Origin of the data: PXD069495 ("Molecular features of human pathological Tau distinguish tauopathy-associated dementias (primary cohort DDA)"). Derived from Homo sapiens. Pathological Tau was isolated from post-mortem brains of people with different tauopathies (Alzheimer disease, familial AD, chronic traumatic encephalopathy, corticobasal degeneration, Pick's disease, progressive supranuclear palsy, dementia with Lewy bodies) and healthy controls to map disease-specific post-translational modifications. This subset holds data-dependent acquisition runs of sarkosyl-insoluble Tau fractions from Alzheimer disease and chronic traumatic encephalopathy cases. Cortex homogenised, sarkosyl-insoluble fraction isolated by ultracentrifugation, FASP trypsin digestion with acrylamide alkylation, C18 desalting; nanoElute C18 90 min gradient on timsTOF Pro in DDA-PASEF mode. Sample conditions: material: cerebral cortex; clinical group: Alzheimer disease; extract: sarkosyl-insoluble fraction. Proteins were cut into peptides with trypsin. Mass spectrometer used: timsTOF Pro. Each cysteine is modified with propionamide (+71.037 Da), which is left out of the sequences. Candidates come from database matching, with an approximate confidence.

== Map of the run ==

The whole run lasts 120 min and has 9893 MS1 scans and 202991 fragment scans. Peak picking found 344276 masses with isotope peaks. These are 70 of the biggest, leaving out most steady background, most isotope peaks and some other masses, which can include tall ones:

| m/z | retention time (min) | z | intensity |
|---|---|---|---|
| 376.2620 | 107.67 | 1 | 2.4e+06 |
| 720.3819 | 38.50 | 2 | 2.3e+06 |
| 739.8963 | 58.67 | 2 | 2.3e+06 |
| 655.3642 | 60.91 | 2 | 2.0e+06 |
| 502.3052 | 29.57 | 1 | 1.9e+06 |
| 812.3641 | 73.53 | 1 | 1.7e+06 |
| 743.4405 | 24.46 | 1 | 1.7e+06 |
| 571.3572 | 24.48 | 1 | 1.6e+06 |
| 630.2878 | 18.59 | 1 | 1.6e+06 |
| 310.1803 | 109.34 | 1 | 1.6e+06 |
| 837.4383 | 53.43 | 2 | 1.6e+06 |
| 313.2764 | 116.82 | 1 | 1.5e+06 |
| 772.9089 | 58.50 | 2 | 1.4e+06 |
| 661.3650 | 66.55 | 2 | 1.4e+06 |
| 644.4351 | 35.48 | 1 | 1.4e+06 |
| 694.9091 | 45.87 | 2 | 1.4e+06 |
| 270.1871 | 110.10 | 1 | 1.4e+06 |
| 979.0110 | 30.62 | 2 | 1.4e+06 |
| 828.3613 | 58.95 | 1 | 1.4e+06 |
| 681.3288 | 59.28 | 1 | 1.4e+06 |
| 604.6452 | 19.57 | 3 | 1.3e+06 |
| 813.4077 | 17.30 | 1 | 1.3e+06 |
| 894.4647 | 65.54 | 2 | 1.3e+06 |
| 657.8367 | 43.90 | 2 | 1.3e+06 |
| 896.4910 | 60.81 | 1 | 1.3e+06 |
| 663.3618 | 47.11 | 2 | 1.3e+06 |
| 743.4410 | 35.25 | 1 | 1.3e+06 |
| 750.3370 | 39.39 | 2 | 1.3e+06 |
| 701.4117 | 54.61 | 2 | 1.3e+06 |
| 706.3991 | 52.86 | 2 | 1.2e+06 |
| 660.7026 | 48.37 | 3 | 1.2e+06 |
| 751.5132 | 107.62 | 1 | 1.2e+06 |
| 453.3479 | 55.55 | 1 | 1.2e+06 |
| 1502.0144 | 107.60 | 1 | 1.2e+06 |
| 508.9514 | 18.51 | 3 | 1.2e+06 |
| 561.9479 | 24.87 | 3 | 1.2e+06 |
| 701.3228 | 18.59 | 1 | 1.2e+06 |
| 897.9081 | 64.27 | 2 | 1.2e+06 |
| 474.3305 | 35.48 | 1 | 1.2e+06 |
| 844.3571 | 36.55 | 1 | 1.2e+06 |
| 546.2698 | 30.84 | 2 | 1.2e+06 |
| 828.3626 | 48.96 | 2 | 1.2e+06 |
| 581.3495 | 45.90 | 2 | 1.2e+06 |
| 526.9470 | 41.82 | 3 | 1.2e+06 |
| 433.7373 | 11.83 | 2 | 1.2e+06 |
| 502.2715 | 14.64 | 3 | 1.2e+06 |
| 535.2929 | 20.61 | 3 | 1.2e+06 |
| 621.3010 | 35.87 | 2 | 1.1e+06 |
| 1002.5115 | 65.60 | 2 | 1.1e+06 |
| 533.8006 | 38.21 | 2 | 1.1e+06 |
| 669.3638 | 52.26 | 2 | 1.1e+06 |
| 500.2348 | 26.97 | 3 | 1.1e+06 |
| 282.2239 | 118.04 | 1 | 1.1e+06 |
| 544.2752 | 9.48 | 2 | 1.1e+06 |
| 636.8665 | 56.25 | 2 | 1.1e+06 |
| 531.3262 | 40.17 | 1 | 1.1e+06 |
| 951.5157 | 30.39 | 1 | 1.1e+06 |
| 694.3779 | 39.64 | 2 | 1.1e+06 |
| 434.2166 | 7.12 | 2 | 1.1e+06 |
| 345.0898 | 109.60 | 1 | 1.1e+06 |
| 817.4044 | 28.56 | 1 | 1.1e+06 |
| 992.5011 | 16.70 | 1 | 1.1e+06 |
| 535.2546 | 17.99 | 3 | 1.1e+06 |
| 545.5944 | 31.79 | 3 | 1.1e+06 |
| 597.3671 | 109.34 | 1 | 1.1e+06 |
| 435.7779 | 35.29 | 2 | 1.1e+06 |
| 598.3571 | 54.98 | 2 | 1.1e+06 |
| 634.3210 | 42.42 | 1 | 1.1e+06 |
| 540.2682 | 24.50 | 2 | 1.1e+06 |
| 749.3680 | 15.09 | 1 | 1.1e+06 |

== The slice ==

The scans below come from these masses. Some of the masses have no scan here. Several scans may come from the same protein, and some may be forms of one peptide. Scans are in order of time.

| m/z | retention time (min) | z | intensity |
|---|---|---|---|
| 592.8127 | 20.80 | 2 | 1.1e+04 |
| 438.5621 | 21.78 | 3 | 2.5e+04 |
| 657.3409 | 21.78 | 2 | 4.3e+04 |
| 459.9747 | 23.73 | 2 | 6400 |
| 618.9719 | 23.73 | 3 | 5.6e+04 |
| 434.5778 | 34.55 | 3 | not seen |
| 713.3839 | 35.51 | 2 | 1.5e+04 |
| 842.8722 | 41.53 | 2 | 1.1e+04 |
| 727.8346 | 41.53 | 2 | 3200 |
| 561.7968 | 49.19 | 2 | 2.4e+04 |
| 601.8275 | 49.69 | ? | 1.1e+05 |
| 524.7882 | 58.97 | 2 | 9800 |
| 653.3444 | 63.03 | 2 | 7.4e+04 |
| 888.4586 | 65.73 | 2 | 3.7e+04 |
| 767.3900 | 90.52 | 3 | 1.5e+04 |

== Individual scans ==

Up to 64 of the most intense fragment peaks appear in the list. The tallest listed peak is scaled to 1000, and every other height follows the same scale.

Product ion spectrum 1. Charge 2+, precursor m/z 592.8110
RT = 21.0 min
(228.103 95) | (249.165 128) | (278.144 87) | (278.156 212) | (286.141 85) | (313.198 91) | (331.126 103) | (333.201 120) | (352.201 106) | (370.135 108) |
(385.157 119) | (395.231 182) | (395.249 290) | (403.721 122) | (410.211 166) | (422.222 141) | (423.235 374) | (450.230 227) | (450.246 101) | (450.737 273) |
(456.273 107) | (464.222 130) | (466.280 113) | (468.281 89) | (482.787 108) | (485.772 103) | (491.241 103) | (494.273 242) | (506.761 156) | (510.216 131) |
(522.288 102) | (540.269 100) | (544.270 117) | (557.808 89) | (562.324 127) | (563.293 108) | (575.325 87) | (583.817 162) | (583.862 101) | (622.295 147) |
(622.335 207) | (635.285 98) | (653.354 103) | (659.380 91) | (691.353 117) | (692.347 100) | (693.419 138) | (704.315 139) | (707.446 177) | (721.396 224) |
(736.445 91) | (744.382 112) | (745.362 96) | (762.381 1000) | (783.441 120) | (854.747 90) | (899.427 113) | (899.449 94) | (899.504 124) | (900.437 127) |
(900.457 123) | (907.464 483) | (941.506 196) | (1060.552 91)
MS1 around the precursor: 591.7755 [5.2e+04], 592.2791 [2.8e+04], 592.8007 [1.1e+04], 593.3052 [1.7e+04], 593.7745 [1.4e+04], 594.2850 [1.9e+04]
Proposed peptide: ATLHAQVADMK
Conf.: secure, 99%
Protein: Myosin-9 (MYH9, P35579)
What each peak is:
  278.16 y2
  464.22 y4
  563.29 y5
  691.35 y6
  762.38 y7
  899.45 y8
  450.23 y8^2+
  506.76 y9^2+
  423.24 b4
  494.27 b5
  622.34 b6
  721.40 b7
  907.46 b9
  744.38 y7-18
  745.36 y7-17
  352.20 b7-18^2+
  466.28 a5
  583.82 parent-18^2+
  286.14 internal VAD
  450.25 internal LHAQ

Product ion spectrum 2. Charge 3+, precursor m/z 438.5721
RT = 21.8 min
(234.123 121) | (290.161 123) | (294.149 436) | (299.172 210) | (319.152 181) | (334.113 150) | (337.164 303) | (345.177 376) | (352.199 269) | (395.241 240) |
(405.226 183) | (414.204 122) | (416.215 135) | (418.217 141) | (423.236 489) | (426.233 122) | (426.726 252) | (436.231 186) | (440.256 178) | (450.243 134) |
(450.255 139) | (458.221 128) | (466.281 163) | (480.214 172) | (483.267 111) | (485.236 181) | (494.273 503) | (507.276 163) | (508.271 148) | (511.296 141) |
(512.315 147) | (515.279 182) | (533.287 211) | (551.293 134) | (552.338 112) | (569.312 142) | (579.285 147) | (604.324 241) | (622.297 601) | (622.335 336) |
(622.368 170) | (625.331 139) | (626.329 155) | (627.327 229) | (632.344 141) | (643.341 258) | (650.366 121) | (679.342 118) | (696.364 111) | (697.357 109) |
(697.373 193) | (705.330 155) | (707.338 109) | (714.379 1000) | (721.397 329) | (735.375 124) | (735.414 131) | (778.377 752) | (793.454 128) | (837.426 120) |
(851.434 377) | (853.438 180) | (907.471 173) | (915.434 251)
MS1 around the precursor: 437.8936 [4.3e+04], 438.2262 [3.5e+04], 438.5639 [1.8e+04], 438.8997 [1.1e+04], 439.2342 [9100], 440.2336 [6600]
Proposed peptide: IATLHAQVADM[+15.9949]K
Conf.: secure, 99%
Protein: Myosin-9 (MYH9, P35579)
What each peak is:
  294.15 y2
  480.21 y4
  579.29 y5
  707.34 y6
  778.38 y7
  915.43 y8
  458.22 y8^2+
  735.41 b7
  345.18 y3-64
  416.22 y4-64
  515.28 y5-64
  643.34 y6-64
  714.38 y7-64
  851.43 y8-64

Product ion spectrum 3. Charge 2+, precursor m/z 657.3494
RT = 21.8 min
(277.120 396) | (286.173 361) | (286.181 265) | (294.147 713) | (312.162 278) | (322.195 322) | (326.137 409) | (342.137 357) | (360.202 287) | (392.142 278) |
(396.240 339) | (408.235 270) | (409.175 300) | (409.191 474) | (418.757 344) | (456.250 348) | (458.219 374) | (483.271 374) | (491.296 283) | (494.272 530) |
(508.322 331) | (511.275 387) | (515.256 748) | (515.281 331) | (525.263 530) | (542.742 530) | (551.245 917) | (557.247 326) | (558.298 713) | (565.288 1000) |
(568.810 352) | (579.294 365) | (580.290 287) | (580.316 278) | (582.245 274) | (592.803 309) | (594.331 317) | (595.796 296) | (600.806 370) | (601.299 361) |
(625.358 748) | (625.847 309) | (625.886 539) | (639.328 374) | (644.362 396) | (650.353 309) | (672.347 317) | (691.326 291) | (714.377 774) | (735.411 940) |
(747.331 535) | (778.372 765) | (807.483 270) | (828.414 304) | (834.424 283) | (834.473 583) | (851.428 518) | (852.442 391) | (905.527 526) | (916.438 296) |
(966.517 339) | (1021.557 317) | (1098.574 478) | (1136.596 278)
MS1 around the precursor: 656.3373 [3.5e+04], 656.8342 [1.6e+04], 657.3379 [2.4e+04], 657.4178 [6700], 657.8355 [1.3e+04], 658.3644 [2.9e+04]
Same neutral mass as scan 2, at another charge and at about the same time. The peaks in common include that scan's b7, y2, y7 and y8^2+.
Proposed peptide: IATLHAQVADM[+15.9949]K
Conf.: secure, 99%
Protein: Myosin-9 (MYH9, P35579)
What each peak is:
  294.15 y2
  409.18 y3
  778.37 y7
  458.22 y8^2+
  565.29 y10^2+
  600.81 y11^2+
  286.17 b3
  735.41 b7
  834.47 b8
  905.53 b9
  277.12 y2-17
  392.14 y3-17
  515.28 y5-64
  714.38 y7-64
  851.43 y8-64
  1136.60 y11-64

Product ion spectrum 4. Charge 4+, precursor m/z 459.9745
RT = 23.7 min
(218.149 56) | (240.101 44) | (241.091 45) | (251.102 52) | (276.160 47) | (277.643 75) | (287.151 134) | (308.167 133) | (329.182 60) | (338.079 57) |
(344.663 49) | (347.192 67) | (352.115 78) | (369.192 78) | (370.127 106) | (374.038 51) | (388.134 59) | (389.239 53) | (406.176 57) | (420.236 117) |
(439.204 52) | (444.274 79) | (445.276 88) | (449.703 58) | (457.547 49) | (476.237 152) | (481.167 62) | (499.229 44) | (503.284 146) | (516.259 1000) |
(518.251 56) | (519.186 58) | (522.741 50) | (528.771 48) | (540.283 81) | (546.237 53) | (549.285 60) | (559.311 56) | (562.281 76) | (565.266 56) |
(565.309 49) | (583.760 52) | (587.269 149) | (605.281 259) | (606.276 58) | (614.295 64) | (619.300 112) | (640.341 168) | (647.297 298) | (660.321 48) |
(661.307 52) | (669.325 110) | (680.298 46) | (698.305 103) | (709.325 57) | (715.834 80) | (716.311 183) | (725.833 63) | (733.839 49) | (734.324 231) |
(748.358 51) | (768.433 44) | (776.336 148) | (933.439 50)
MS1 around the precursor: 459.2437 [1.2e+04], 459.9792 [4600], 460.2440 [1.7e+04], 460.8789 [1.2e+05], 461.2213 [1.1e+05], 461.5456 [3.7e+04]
Proposed peptide: EQLEE[-18.0106]EEEAKHNLEK
Conf.: outside chance, 25%
Close rivals: EQLEEE[-18.0106]EEAKHNLEK [outside chance, 25%]; EQLEEEE[-18.0106]EAKHNLEK [outside chance, 15%]; EQLEEEEE[-18.0106]AKHNLEK [outside chance, 15%]; something else [outside chance, 20%]
Protein: Myosin-9 (MYH9, P35579), if the peptide is right
What each peak is (best match):
  276.16 y2
  389.24 y3
  503.28 y4
  640.34 y5
  768.43 y6
  420.24 y7^2+
  549.29 y9^2+
  669.33 y11^2+
  733.84 y12^2+
  540.28 y9-18^2+
  605.28 y10-17^2+
  660.32 y11-18^2+
  240.10 b2-18
  716.31 b12-17^2+
  329.18 internal EAK
  352.12 internal EE[-18.0106]E-18
  370.13 internal EE[-18.0106]E
  388.13 internal EEE

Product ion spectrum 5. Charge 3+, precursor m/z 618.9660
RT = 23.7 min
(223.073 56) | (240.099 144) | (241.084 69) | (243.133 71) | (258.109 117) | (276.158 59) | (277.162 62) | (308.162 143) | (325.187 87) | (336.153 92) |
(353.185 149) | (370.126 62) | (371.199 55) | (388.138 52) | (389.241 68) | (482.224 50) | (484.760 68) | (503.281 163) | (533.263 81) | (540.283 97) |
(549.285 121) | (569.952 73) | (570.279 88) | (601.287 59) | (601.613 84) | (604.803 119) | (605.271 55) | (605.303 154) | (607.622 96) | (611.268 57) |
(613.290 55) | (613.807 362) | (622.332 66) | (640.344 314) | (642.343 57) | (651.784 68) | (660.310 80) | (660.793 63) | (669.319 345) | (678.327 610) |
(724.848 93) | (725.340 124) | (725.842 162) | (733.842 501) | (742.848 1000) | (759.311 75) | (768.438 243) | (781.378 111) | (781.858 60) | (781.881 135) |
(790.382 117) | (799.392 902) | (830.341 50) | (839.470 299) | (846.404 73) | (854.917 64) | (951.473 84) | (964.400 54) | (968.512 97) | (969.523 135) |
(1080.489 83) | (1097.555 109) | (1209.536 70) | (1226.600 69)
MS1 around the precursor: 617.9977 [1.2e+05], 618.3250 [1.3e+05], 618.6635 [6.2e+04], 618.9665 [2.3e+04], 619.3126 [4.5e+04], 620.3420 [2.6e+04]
Proposed peptide: EQLEEEEEAKHNLEK
Conf.: secure, 99%
Protein: Myosin-9 (MYH9, P35579)
What each peak is:
  276.16 y2
  389.24 y3
  503.28 y4
  640.34 y5
  768.44 y6
  839.47 y7
  968.51 y8
  484.76 y8^2+
  1097.56 y9
  549.29 y9^2+
  1226.60 y10
  613.81 y10^2+
  678.33 y11^2+
  742.85 y12^2+
  799.39 y13^2+
  533.26 y13^3+
  258.11 b2
  371.20 b3
  622.33 y5-18
  951.47 y8-17
  540.28 y9-18^2+
  604.80 y10-18^2+
  669.32 y11-18^2+
  733.84 y12-18^2+
  790.38 y13-18^2+
  854.92 y14-17^2+
  240.10 b2-18
  241.08 b2-17
  353.19 b3-18
  482.22 b4-18
  611.27 b5-18
  781.86 b13-17^2+
  613.29 parent-17^3+
  243.13 internal LE
  370.13 internal EEE-18
  388.14 internal EEE
  605.30 y10-18^2+ M+1

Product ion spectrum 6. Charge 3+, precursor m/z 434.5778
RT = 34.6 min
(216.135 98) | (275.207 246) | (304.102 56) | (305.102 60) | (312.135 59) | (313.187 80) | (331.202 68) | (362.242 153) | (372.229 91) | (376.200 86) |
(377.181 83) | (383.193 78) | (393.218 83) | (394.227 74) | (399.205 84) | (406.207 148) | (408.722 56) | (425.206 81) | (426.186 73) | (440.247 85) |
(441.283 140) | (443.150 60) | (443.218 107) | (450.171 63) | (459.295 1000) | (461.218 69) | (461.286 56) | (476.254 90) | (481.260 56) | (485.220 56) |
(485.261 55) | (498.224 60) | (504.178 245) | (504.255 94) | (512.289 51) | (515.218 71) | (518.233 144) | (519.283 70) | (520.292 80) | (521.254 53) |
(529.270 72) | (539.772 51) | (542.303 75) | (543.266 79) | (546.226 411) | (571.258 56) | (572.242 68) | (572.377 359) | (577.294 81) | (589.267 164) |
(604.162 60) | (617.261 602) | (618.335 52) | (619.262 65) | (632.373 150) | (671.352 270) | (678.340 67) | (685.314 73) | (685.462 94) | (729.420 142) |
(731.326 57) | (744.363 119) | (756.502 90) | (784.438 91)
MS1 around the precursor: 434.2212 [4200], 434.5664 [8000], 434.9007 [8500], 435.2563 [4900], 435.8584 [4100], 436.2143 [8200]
Proposed peptide: CEEIAIIPSKK
Conf.: secure, 99%
Protein: Small ribosomal subunit protein eS17 (RPS17, P08708)
What each peak is:
  275.21 y2
  362.24 y3
  459.30 y4
  572.38 y5
  685.46 y6
  756.50 y7
  304.10 b2
  546.23 b4
  617.26 b5
  441.28 y4-18
  518.23 a4
  589.27 a5
  216.14 internal SK
  313.19 internal PSK
  443.22 internal EEIA

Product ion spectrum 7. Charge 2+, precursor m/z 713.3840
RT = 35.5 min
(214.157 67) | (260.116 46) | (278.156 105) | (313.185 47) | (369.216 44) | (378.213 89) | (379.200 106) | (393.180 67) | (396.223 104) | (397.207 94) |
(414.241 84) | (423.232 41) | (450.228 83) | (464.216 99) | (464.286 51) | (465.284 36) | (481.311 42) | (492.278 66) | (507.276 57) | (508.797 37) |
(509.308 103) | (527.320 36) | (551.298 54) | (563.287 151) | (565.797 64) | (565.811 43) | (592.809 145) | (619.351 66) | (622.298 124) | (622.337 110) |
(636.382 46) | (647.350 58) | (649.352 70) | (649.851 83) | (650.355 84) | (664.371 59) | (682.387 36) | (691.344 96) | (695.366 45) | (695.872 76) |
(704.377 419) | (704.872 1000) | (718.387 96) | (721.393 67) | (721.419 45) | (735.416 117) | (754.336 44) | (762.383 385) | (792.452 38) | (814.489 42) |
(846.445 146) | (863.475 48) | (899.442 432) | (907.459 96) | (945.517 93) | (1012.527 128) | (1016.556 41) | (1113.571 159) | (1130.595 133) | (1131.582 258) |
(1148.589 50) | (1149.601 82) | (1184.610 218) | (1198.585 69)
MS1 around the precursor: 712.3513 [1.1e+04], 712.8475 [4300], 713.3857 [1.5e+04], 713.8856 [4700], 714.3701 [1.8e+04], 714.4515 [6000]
Against scan 1, the neutral mass is about 241.15 Da heavier. Recurring here: that scan's y2, y4, y5, y6, y7, y8 and y8^2+. Shifted by that mass: scan 1's b5 to 735.42 (b7 here), b6 to 863.48 (b8 here).
Proposed peptide: QIATLHAQVADMK
Conf.: secure, 99%
Protein: Myosin-9 (MYH9, P35579)
What each peak is:
  278.16 y2
  393.18 y3
  464.22 y4
  563.29 y5
  691.34 y6
  762.38 y7
  899.44 y8
  450.23 y8^2+
  1012.53 y9
  1113.57 y10
  1184.61 y11
  592.81 y11^2+
  649.35 y12^2+
  313.19 b3
  414.24 b4
  527.32 b5
  735.42 b7
  863.48 b8
  396.22 b4-18
  397.21 b4-17
  509.31 b5-18
  647.35 b6-17
  718.39 b7-17
  846.45 b8-17
  423.23 b8-18^2+
  945.52 b9-17
  1016.56 b10-17
  1130.60 b11-18
  1131.58 b11-17
  565.80 b11-18^2+
  214.16 a2
  704.38 parent-18^2+
  704.87 parent-17^2+
  649.85 y12^2+ M+1
  650.36 y12^2+ M+2

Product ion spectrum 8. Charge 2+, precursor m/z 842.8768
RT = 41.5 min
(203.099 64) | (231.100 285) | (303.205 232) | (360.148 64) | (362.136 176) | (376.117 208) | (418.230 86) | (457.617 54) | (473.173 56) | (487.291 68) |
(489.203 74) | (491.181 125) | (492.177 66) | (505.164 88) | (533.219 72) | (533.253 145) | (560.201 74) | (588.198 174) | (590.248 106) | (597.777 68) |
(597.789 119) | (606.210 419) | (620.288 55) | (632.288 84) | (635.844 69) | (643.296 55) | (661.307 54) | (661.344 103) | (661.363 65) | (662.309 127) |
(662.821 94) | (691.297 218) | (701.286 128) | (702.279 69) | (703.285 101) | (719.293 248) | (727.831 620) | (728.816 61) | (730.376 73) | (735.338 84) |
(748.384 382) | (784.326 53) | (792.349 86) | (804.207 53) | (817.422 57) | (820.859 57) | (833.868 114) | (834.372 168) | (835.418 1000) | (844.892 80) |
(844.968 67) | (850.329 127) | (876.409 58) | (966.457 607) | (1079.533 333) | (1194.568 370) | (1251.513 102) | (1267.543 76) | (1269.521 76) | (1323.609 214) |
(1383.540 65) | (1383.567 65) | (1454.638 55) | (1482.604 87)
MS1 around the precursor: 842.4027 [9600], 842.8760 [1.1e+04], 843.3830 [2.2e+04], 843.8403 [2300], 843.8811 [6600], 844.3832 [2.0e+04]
Proposed peptide: TEMEDLMSSKDDVGK
Conf.: secure, 99%
Protein: Myosin-9 (MYH9, P35579)
What each peak is:
  303.21 y3
  418.23 y4
  533.25 y5
  661.34 y6
  748.38 y7
  835.42 y8
  966.46 y9
  1079.53 y10
  1194.57 y11
  597.79 y11^2+
  1323.61 y12
  662.31 y12^2+
  1454.64 y13
  727.83 y13^2+
  792.35 y14^2+
  231.10 b2
  362.14 b3
  491.18 b4
  606.21 b5
  719.29 b6
  850.33 b7
  730.38 y7-18
  473.17 b4-18
  588.20 b5-18
  701.29 b6-18
  203.10 a2
  691.30 a6
  833.87 parent-18^2+
  834.37 parent-17^2+
  376.12 internal MED
  489.20 internal MEDL
  505.16 internal EMED

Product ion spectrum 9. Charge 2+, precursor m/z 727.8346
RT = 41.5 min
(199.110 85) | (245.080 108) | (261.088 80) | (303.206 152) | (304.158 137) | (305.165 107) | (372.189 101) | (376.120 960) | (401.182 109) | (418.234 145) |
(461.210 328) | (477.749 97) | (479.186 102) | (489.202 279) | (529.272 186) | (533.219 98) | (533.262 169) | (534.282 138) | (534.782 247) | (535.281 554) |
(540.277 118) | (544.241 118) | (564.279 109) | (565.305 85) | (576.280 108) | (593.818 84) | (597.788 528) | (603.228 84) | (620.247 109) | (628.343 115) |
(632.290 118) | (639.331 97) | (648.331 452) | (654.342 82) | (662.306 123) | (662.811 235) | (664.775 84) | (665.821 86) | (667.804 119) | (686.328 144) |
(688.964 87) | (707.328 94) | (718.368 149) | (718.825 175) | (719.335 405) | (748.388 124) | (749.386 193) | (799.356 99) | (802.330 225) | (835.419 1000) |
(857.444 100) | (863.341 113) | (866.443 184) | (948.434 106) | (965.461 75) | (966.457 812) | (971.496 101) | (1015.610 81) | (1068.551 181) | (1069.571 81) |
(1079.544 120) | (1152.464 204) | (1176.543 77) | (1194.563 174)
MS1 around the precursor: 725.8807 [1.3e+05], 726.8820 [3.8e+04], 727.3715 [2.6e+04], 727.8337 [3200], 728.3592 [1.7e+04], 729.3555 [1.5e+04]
Relative to scan 8, this peptide measures about 230.08 Da lighter. Shared peaks include scan 8's y5, y7, y8, y9, y10, y11, y11^2+ and y12^2+. Moved by the same mass: that scan's b5 to 376.12 (b3 here), b6 to 489.20 (b4 here), b7 to 620.25 (b5 here).
Proposed peptide: MEDLMSSKDDVGK
Conf.: secure, 99%
Protein: Myosin-9 (MYH9, P35579) (or a close relative)
What each peak is:
  303.21 y3
  418.23 y4
  533.26 y5
  748.39 y7
  835.42 y8
  966.46 y9
  1079.54 y10
  540.28 y10^2+
  1194.56 y11
  597.79 y11^2+
  662.31 y12^2+
  261.09 b2
  376.12 b3
  489.20 b4
  620.25 b5
  1152.46 b10
  948.43 y9-18
  1176.54 y11-18
  461.21 a4
  718.83 parent-18^2+
  245.08 internal ED

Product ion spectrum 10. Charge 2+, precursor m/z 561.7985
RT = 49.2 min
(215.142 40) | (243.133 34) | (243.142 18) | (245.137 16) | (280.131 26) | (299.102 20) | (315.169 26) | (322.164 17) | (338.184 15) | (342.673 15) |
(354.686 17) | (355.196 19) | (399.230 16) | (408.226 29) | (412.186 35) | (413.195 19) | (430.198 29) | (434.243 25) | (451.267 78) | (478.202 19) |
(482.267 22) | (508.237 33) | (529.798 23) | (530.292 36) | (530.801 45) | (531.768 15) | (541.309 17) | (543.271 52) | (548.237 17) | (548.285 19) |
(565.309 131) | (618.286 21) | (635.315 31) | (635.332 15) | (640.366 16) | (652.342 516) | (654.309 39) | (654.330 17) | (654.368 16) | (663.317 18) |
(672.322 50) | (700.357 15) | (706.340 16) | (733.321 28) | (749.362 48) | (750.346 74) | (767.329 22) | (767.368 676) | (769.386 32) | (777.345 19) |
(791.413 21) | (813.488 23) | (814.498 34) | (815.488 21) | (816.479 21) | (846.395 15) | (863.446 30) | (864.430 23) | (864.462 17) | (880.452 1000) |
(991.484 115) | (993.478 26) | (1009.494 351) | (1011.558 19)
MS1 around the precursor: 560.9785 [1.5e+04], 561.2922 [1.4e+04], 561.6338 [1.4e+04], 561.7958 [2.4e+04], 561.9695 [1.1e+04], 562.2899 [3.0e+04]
Proposed peptide: LELDSNLYR
Conf.: secure, 99%
Protein: Myosin-9 (MYH9, P35579)
What each peak is:
  338.18 y2
  451.27 y3
  565.31 y4
  652.34 y5
  767.37 y6
  880.45 y7
  1009.49 y8
  243.13 b2
  672.32 b6
  434.24 y3-17
  548.29 y4-17
  635.32 y5-17
  749.36 y6-18
  750.35 y6-17
  991.48 y8-18
  654.31 b6-18

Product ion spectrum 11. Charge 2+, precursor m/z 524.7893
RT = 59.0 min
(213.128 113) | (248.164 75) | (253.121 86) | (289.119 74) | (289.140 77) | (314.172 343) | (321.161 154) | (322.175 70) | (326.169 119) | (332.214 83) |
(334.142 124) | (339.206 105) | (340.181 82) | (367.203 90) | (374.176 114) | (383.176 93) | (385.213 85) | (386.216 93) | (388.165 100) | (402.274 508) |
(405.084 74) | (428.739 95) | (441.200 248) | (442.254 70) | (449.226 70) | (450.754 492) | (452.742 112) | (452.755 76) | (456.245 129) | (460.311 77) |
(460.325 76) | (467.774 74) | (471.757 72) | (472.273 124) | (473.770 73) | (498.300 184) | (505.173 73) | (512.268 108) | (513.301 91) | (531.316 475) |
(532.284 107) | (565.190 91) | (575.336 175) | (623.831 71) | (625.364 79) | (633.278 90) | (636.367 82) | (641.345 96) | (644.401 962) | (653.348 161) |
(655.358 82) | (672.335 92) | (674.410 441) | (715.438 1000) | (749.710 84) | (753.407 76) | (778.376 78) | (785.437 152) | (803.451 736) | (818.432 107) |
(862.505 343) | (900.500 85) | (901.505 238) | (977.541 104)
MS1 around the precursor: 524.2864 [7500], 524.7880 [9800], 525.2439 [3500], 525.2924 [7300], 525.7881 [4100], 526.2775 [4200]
Proposed peptide: ADFALEALAK
Conf.: uncertain, 50%
Close rivals: ADFAIEALAK [uncertain, 50%]
Protein: Myosin-9 (MYH9, P35579) (or a close relative)
What each peak is (best match):
  402.27 y4
  531.32 y5
  644.40 y6
  715.44 y7
  862.51 y8
  977.54 y9
  334.14 b3
  513.30 y5-18
  314.17 internal ALE
  385.21 internal ALEA

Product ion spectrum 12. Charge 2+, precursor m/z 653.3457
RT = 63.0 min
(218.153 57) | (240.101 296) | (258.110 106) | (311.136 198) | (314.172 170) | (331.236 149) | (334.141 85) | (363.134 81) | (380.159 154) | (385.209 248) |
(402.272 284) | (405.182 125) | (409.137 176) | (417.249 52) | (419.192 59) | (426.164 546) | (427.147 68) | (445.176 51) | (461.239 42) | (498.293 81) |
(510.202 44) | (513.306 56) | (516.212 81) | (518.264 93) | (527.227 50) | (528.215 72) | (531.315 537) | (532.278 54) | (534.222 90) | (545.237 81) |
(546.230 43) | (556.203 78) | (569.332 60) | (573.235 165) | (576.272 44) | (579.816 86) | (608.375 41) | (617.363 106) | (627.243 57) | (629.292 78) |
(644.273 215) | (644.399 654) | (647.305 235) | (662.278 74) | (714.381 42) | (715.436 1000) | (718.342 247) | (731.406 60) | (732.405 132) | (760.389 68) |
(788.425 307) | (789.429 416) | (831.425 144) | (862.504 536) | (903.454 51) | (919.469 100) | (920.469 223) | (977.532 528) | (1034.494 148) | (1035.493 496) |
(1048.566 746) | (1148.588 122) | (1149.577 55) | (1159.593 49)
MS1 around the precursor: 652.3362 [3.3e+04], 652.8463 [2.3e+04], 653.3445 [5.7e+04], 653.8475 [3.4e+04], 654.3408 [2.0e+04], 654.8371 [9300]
Proposed peptide: EQADFALEALAK
Conf.: uncertain, 50%
Close rivals: EQADFAIEALAK [uncertain, 50%]
Protein: Myosin-9 (MYH9, P35579) (or a close relative)
What each peak is (best match):
  218.15 y2
  331.24 y3
  402.27 y4
  531.32 y5
  644.40 y6
  715.44 y7
  862.50 y8
  977.53 y9
  1048.57 y10
  258.11 b2
  662.28 b6
  513.31 y5-18
  1159.59 y11-17
  579.82 y11-18^2+
  240.10 b2-18
  311.14 b3-18
  426.16 b4-18
  427.15 b4-17
  573.24 b5-18
  644.27 b6-18
  314.17 internal ALE
  334.14 internal ADF
  461.24 internal FALE
Probably co-isolated: GVIDMGNSLIER (2+, m/z 652.34): b4 385.21, y3 417.25, y5 617.36, y6 731.41, y7 788.43, y8 919.47, y9 1034.49

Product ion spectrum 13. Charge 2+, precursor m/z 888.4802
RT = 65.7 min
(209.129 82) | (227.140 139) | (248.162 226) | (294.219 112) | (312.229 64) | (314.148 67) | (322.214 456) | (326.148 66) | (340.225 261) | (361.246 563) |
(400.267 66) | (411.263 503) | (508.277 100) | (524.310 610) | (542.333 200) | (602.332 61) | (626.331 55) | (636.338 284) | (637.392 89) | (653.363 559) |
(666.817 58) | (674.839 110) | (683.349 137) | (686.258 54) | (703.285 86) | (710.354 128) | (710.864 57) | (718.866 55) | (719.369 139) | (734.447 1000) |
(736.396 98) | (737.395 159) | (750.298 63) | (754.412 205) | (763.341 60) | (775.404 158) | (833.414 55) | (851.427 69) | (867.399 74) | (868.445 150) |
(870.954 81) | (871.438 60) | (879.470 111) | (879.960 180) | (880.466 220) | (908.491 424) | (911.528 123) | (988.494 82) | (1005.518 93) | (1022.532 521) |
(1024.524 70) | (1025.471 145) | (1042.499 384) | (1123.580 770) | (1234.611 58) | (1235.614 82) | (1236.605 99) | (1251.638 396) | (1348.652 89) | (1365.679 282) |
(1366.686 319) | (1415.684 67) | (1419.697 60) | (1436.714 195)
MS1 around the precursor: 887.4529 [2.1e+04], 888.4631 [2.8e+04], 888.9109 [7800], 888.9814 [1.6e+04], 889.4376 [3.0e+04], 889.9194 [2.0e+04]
Proposed peptide: TDKKYLMIEEYLTK isolated at M+1
Conf.: uncertain, 55%
Close rivals: something else [uncertain, 45%]
Protein: BAG family molecular chaperone regulator 3 (BAG3, O95817), if the peptide is right
What each peak is:
  248.16 y2
  361.25 y3
  524.31 y4
  636.34 b5
  880.47 b7
  1251.64 b10
  1234.61 b10-17
  1235.61 b10-17 M+1

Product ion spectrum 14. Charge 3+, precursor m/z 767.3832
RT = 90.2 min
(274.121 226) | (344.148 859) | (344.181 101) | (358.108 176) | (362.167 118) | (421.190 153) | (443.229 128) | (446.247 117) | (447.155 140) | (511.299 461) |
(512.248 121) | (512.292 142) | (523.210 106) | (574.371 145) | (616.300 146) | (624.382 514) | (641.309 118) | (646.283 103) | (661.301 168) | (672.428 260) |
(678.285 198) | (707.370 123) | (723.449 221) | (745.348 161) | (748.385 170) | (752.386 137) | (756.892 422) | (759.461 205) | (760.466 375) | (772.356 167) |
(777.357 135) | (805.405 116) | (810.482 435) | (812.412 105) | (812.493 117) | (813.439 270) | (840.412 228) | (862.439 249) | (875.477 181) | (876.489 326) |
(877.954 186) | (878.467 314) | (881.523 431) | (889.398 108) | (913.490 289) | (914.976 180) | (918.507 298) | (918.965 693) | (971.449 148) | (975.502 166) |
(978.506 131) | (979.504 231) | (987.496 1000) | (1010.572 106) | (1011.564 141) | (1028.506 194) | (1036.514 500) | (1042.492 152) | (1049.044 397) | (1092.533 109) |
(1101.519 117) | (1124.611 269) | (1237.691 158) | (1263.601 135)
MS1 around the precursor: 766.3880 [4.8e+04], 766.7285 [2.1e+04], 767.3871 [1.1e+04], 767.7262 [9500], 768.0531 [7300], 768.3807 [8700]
Proposed peptide: VEDMAELTCLNEASVLHNLK
Conf.: secure, 99%
Protein: Myosin-9 (MYH9, P35579) (or a close relative)
What each peak is:
  511.30 y4
  624.38 y5
  723.45 y6
  810.48 y7
  881.52 y8
  1010.57 y9
  1124.61 y10
  1237.69 y11
  756.89 y13^2+
  813.44 y14^2+
  877.95 y15^2+
  913.49 y16^2+
  1036.51 y18^2+
  344.15 b3
  889.40 b8
  748.39 y13-17^2+
  1092.53 y19-17^2+
  344.18 internal ELT
  447.16 internal EDMA

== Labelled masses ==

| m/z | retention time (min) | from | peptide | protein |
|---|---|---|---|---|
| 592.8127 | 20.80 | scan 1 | ATLHAQVADMK | MYH9 |
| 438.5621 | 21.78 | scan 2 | IATLHAQVADM[+15.9949]K | MYH9 |
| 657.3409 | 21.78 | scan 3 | IATLHAQVADM[+15.9949]K | MYH9 |
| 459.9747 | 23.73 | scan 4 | EQLEE[-18.0106]EEEAKHNLEK (only a guess) | MYH9, if the peptide is right |
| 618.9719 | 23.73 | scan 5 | EQLEEEEEAKHNLEK | MYH9 |
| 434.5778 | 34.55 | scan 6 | CEEIAIIPSKK | RPS17 |
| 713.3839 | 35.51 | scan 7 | QIATLHAQVADMK | MYH9 |
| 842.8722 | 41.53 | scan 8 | TEMEDLMSSKDDVGK | MYH9 |
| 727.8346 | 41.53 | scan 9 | MEDLMSSKDDVGK | MYH9 (or a close relative) |
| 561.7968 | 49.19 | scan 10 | LELDSNLYR | MYH9 |
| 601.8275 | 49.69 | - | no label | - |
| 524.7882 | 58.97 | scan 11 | ADFALEALAK (I or L uncertain) | MYH9 (or a close relative) |
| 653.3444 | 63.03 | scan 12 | EQADFALEALAK (I or L uncertain) | MYH9 (or a close relative) |
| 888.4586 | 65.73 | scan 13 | TDKKYLMIEEYLTK isolated at M+1 (uncertain) | BAG3, if the peptide is right |
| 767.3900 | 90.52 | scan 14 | VEDMAELTCLNEASVLHNLK | MYH9 (or a close relative) |

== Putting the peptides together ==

- Scans 1, 2, 3, 5, 7, 8, 9, 10, 11, 12 and 14: 10 peptides of Myosin-9 (MYH9, P35579). These scans cover residues 83-102, 408-419, 747-755, 1343-1370 and 1504-1518 of its 1960 residues. 4 of the peptides could also come from a close relative. Scan 4 may belong here too.